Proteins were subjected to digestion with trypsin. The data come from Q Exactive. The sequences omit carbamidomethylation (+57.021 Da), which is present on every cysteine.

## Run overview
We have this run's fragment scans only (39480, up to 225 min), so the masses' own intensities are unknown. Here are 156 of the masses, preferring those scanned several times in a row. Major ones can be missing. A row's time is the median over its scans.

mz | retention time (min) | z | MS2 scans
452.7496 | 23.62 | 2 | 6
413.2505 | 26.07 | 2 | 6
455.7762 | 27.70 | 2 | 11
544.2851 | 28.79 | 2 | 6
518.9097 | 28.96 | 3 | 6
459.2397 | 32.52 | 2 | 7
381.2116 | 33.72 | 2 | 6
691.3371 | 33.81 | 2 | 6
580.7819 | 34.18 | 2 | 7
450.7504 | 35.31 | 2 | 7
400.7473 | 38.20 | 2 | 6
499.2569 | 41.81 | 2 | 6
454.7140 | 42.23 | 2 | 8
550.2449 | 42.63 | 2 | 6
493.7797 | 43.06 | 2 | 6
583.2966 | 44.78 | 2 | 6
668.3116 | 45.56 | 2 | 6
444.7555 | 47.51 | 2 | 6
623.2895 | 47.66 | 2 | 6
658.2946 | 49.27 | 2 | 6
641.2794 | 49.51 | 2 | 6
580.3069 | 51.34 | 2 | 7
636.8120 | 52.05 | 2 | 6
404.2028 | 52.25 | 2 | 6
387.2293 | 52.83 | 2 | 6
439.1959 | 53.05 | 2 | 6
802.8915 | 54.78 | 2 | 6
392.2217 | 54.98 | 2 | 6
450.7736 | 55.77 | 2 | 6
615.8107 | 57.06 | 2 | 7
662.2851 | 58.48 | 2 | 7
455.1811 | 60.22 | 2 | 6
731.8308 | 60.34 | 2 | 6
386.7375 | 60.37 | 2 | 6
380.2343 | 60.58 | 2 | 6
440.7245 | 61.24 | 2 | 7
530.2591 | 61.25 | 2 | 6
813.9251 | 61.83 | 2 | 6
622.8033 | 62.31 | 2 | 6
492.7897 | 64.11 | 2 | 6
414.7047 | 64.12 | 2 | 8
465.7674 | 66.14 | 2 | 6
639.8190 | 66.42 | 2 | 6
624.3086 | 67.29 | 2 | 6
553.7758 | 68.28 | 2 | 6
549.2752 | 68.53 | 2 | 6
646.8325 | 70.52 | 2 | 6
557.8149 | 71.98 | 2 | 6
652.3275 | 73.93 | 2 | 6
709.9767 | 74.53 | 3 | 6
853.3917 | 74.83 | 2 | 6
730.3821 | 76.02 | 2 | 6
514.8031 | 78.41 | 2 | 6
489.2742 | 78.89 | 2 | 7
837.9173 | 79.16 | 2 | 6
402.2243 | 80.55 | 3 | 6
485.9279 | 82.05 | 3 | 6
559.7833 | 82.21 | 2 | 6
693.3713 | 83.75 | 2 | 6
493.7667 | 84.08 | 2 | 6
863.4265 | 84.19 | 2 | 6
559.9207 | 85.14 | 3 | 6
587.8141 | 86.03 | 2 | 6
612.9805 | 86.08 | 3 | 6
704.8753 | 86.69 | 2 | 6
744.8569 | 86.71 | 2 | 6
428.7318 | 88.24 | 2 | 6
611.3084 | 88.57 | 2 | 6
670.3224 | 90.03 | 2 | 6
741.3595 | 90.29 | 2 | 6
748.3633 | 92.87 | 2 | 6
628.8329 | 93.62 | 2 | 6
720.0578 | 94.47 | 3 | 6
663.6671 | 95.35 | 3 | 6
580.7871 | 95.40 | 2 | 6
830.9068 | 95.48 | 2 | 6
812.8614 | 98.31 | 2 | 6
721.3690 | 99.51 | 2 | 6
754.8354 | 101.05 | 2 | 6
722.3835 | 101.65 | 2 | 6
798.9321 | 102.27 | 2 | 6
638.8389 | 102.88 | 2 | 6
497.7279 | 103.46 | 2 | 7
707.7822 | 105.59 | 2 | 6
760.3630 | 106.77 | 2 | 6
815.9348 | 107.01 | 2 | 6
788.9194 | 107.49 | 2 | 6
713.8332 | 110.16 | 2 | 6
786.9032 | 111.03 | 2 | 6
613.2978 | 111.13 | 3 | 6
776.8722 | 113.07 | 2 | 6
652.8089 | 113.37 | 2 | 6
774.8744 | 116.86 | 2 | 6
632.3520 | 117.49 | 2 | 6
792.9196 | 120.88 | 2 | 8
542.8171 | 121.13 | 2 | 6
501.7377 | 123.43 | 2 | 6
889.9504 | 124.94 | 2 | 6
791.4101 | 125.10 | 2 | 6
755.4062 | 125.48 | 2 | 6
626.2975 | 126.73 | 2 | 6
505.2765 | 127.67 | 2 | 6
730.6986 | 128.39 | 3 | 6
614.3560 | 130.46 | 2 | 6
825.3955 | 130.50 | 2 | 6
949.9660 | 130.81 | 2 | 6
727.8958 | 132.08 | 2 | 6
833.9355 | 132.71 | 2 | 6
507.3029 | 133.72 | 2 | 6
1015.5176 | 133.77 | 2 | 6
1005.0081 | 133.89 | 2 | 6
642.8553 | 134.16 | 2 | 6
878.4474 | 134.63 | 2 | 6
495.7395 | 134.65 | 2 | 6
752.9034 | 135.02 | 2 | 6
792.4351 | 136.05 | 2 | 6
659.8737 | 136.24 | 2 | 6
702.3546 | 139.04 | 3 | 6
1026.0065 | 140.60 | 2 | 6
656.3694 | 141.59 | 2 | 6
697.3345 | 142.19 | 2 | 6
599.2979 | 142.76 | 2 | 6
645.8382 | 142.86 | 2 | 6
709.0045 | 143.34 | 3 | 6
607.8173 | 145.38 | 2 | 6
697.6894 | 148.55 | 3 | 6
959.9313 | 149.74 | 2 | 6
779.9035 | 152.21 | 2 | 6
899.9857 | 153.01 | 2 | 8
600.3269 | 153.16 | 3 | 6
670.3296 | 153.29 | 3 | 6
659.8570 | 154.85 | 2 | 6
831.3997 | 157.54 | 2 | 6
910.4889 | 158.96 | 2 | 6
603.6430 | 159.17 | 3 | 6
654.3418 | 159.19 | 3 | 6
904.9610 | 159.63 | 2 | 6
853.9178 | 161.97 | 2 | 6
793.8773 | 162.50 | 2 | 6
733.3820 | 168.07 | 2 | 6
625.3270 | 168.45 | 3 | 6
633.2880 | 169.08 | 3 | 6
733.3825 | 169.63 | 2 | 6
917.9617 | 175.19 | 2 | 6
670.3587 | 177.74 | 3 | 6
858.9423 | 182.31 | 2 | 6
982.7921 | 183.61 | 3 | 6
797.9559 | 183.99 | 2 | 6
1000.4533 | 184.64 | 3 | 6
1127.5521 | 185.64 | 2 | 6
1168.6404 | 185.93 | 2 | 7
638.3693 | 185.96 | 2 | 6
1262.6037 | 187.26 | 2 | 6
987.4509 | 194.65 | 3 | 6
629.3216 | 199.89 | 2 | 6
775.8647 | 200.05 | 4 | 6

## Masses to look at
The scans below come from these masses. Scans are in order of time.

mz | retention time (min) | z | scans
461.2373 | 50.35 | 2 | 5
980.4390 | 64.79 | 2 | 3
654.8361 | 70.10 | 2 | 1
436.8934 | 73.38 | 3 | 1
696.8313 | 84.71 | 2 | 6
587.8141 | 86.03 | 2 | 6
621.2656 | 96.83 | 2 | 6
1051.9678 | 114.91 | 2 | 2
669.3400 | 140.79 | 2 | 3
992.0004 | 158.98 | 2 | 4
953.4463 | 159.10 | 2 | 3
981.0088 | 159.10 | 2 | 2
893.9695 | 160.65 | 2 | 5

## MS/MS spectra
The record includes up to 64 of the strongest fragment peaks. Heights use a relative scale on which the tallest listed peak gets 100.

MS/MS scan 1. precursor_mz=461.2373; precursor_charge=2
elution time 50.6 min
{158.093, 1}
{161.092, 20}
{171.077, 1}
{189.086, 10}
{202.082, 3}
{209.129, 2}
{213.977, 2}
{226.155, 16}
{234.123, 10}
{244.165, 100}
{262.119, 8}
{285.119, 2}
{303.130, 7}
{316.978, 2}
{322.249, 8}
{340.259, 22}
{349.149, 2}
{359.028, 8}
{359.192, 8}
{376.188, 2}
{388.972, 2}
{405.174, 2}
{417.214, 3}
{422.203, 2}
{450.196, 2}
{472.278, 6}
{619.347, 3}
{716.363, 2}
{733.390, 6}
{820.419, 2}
Assignments: 244.17: y2, 359.19: y3, 472.28: y4, 619.35: y5, 733.39: y6, 820.42: y7, 189.09: b2, 303.13: b3, 450.20: b4, 226.16: y2-H2O, 716.36: y6-NH3, 171.08: b2-H2O, 285.12: b3-H2O, 161.09: a2, 422.20: a4, 202.08: internal SN, 234.12: internal NF-CO, 262.12: internal NF, 349.15: internal SNF, 376.19: internal FID
ID: TSNFIDPK, probability 99%

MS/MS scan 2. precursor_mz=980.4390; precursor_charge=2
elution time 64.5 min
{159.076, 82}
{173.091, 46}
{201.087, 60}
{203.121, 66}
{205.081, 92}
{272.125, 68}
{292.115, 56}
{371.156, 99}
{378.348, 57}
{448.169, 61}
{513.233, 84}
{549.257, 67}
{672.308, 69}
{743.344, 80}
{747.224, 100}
Assignments: 205.08: y2, 292.12: y3, 672.31: b7, 743.34: b8, 203.12: a2, 272.13: internal EAA, 371.16: internal PGSE, 513.23: internal PGSEAA
ID: VMPGSEAAQQQQAEAAASAD, probability 60%

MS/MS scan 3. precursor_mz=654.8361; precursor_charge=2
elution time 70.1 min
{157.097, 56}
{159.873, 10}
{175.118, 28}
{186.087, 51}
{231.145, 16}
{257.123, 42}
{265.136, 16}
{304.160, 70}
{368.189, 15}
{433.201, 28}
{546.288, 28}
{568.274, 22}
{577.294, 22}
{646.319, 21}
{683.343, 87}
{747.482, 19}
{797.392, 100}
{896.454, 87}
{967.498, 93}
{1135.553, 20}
Assignments: 175.12: y1, 304.16: y2, 433.20: y3, 546.29: y4, 683.34: y5, 797.39: y6, 896.45: y7, 967.50: y8, 157.10: b2, 1135.55: y10-NH3, 568.27: y10-NH3(2+), 646.32: precursor-NH3(2+), 186.09: internal GQ, 257.12: internal GQA
ID: GVGQAVNHIEER, probability 99%

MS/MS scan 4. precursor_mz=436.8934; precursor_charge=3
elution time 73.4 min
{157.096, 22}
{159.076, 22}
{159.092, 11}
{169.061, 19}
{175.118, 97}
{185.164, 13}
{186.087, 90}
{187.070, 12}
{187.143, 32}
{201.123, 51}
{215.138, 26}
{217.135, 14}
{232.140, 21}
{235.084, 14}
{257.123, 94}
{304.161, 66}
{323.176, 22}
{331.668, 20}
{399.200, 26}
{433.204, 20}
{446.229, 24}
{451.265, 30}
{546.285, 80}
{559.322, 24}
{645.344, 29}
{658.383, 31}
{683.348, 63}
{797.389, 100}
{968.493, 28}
The same neutral mass as scan 3, at another charge, but 3 min later. Recurring here: that scan's b2, y1, y2, y3, y4, y5 and y6.
Assignments: 175.12: y1, 304.16: y2, 433.20: y3, 546.29: y4, 683.35: y5, 797.39: y6, 399.20: y6(2+), 157.10: b2, 186.09: internal GQ, 257.12: internal GQA
ID: GVGQAVNHIEER, probability 99%

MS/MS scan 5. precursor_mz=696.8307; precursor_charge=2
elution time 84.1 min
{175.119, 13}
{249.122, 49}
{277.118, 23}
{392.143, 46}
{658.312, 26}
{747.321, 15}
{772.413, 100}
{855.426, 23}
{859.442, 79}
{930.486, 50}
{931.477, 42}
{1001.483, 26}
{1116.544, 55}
Assignments: 175.12: y1, 772.41: y6, 859.44: y7, 930.49: y8, 1116.54: y10, 277.12: b2, 392.14: b3, 249.12: a2
ID: FEDAASPLMQQR, probability 99%

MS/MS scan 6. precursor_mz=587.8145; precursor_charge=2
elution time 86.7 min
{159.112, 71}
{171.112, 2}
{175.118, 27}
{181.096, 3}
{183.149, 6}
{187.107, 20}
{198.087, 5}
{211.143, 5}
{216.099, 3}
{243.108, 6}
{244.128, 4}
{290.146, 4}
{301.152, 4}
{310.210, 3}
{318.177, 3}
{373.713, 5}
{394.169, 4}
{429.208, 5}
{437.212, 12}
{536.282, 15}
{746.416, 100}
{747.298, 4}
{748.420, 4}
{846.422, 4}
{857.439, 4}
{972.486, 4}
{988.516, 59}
Assignments: 175.12: y1, 290.15: y2, 437.21: y3, 536.28: y4, 746.42: y6, 373.71: y6(2+), 988.52: y9, 187.11: b2, 244.13: b3, 301.15: b4, 429.21: b5, 857.44: y7-NH3, 159.11: a2, 183.15: internal PI-CO, 211.14: internal PI, 243.11: internal GGQ, 310.21: internal PIV
ID: SVGGQPIVFDR, probability 50% / SVGGQPLVFDR, probability 50%
I/L variants: identical fragment masses.

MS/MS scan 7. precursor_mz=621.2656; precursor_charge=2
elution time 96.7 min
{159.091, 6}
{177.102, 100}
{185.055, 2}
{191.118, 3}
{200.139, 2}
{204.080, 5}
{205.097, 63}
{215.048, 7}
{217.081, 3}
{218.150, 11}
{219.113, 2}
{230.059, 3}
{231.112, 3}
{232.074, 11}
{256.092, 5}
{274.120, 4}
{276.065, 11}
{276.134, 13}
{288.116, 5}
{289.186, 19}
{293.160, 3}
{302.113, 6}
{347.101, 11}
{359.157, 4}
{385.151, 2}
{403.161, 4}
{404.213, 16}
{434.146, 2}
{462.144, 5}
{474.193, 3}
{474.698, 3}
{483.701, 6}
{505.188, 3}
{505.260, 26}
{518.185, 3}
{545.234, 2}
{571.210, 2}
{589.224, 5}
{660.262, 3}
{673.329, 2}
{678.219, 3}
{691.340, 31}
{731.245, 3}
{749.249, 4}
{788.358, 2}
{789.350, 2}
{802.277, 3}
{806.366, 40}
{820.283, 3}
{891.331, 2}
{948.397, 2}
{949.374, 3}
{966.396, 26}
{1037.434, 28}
Assignments: 218.15: y2, 289.19: y3, 404.21: y4, 505.26: y5, 691.34: y6, 806.37: y7, 966.40: y8, 483.70: y8(2+), 1037.43: y9, 205.10: b2, 276.13: b3, 200.14: y2-H2O, 673.33: y6-H2O, 788.36: y7-H2O, 949.37: y8-NH3, 474.70: y8-H2O(2+), 177.10: a2, 191.12: internal FA-CO, 204.08: internal AC-CO, 217.08: internal TD, 219.11: internal FA, 232.07: internal AC, 274.12: internal DW-CO, 276.07: internal CD, 288.12: internal TDA, 302.11: internal DW, 347.10: internal ACD, 359.16: internal TDAA, 385.15: internal DWT-H2O, 403.16: internal DWT, 462.14: internal CDW, 518.19: internal DWTD, 159.09: imm(W)
ID: GFACDWTDAAK, probability 99%

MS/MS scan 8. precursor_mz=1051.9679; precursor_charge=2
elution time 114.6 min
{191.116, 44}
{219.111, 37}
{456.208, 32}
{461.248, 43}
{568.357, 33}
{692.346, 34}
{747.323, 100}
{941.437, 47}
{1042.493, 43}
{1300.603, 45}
Assignments: 461.25: y4, 941.44: y8, 1042.49: y9, 1300.60: y11, 219.11: b2, 191.12: a2, 456.21: internal EPTQ
ID: AFEPTQEEETYSMVTANR, probability 90%

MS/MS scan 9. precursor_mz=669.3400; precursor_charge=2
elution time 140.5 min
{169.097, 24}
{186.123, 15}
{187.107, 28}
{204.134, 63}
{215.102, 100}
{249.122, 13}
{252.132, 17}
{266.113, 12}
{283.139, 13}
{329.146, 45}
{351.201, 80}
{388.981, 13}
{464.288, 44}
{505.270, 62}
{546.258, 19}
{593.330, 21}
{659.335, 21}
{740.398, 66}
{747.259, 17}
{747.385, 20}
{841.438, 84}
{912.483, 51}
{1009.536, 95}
Assignments: 204.13: y2, 351.20: y3, 464.29: y4, 593.33: y5, 740.40: y6, 841.44: y7, 912.48: y8, 1009.54: y9, 505.27: y9(2+), 215.10: b2, 329.15: b3, 186.12: y2-H2O, 187.11: a2, 169.10: internal PA, 249.12: internal TF, 283.14: internal NPA, 546.26: internal PATFE, 659.34: internal PATFEL
ID: VDNPATFELFGK, probability 99%

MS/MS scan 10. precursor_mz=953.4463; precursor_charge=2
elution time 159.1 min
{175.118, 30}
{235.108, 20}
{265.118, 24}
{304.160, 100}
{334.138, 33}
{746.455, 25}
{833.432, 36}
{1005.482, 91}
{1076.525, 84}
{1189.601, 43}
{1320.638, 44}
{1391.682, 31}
Assignments: 175.12: y1, 304.16: y2, 833.43: y7, 1005.48: y9, 1076.53: y10, 1189.60: y11, 1320.64: y12, 1391.68: y13, 334.14: b3-H2O, 235.11: internal YA, 265.12: internal TY
ID: YSTYAMLAGDTSILDER, probability 99%

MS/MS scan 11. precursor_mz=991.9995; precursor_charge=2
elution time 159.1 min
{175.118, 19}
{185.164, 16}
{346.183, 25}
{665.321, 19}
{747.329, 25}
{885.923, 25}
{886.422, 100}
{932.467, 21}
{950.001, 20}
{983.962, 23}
Assignments: 175.12: y1, 346.18: y3, 885.92: y16(2+), 665.32: b6, 932.47: b9, 185.16: a2
ID: LVPGFEAPVNLVYSEGNR with a sodium ion in place of a proton (+21.982 Da) (unlocalised), probability 40%

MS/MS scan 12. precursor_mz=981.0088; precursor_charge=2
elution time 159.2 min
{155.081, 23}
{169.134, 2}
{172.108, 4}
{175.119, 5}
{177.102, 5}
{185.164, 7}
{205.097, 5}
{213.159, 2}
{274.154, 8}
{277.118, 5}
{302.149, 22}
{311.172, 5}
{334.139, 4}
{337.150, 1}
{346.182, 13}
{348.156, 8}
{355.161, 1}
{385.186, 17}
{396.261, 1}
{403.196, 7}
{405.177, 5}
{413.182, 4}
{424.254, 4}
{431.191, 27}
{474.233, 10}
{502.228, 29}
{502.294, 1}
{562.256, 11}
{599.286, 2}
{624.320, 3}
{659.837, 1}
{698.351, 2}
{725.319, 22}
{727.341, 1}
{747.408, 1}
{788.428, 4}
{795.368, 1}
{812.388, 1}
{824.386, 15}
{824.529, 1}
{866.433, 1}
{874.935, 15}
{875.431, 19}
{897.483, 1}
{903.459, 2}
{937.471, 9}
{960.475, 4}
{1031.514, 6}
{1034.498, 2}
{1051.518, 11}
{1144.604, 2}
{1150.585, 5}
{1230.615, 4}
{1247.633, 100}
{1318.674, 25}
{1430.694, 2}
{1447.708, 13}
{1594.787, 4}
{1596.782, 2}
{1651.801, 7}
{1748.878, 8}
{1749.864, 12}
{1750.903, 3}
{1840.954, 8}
Assignments: 175.12: y1, 346.18: y3, 562.26: y5, 725.32: y6, 824.39: y7, 937.47: y8, 1051.52: y9, 1150.59: y10, 1247.63: y11, 624.32: y11(2+), 1318.67: y12, 659.84: y12(2+), 1447.71: y13, 1594.79: y14, 1651.80: y15, 874.94: y16(2+), 213.16: b2, 1034.50: y9-NH3, 1230.62: y11-NH3, 1430.69: y13-NH3, 185.16: a2, 155.08: internal PG, 177.10: internal GF-CO, 205.10: internal GF, 277.12: internal FE, 302.15: internal PGF, 311.17: internal PVN, 334.14: internal GFE, 348.16: internal FEA, 405.18: internal GFEA, 424.25: internal PVNL, 431.19: internal PGFE, 502.23: internal PGFEA, 875.43: y16(2+)+i
ID: LVPGFEAPVNLVYSEGNR, probability 99%

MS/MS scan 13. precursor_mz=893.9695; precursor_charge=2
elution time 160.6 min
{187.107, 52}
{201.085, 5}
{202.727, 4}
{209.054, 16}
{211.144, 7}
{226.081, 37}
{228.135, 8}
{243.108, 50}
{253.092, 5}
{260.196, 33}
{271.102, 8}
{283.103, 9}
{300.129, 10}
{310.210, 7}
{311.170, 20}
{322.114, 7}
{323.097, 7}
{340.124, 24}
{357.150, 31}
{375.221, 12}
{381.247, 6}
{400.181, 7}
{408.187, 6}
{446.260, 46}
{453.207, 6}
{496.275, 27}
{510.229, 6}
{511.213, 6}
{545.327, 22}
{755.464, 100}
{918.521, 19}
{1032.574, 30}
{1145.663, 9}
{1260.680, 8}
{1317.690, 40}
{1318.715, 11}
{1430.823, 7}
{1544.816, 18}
Assignments: 260.20: y2, 375.22: y3, 446.26: y4, 545.33: y5, 755.46: y7, 918.52: y8, 1032.57: y9, 1145.66: y10, 1260.68: y11, 1317.69: y12, 1544.82: y15, 243.11: b2, 300.13: b3, 357.15: b4, 226.08: b2-NH3, 283.10: b3-NH3, 340.12: b4-NH3, 453.21: b5-NH3, 510.23: b6-NH3, 211.14: internal PL, 228.14: internal IN, 310.21: internal PLV, 381.25: internal PLVA, 400.18: internal GDIN, 496.28: internal PLVAD
ID: NQGGLGDINYPLVADLK, probability 99%

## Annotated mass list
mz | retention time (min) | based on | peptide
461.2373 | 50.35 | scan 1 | TSNFIDPK
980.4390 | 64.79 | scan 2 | VMPGSEAAQQQQAEAAASAD (uncertain)
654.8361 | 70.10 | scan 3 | GVGQAVNHIEER
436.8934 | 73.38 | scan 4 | GVGQAVNHIEER
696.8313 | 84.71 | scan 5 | FEDAASPLMQQR
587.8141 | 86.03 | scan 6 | SVGGQPIVFDR (I or L uncertain)
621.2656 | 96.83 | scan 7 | GFACDWTDAAK
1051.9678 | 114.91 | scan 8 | AFEPTQEEETYSMVTANR
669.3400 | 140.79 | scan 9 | VDNPATFELFGK
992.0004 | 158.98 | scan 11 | LVPGFEAPVNLVYSEGNR plus a sodium ion in place of a proton (+21.982 Da), site not determined (only a guess)
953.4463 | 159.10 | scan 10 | YSTYAMLAGDTSILDER
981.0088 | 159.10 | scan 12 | LVPGFEAPVNLVYSEGNR
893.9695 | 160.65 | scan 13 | NQGGLGDINYPLVADLK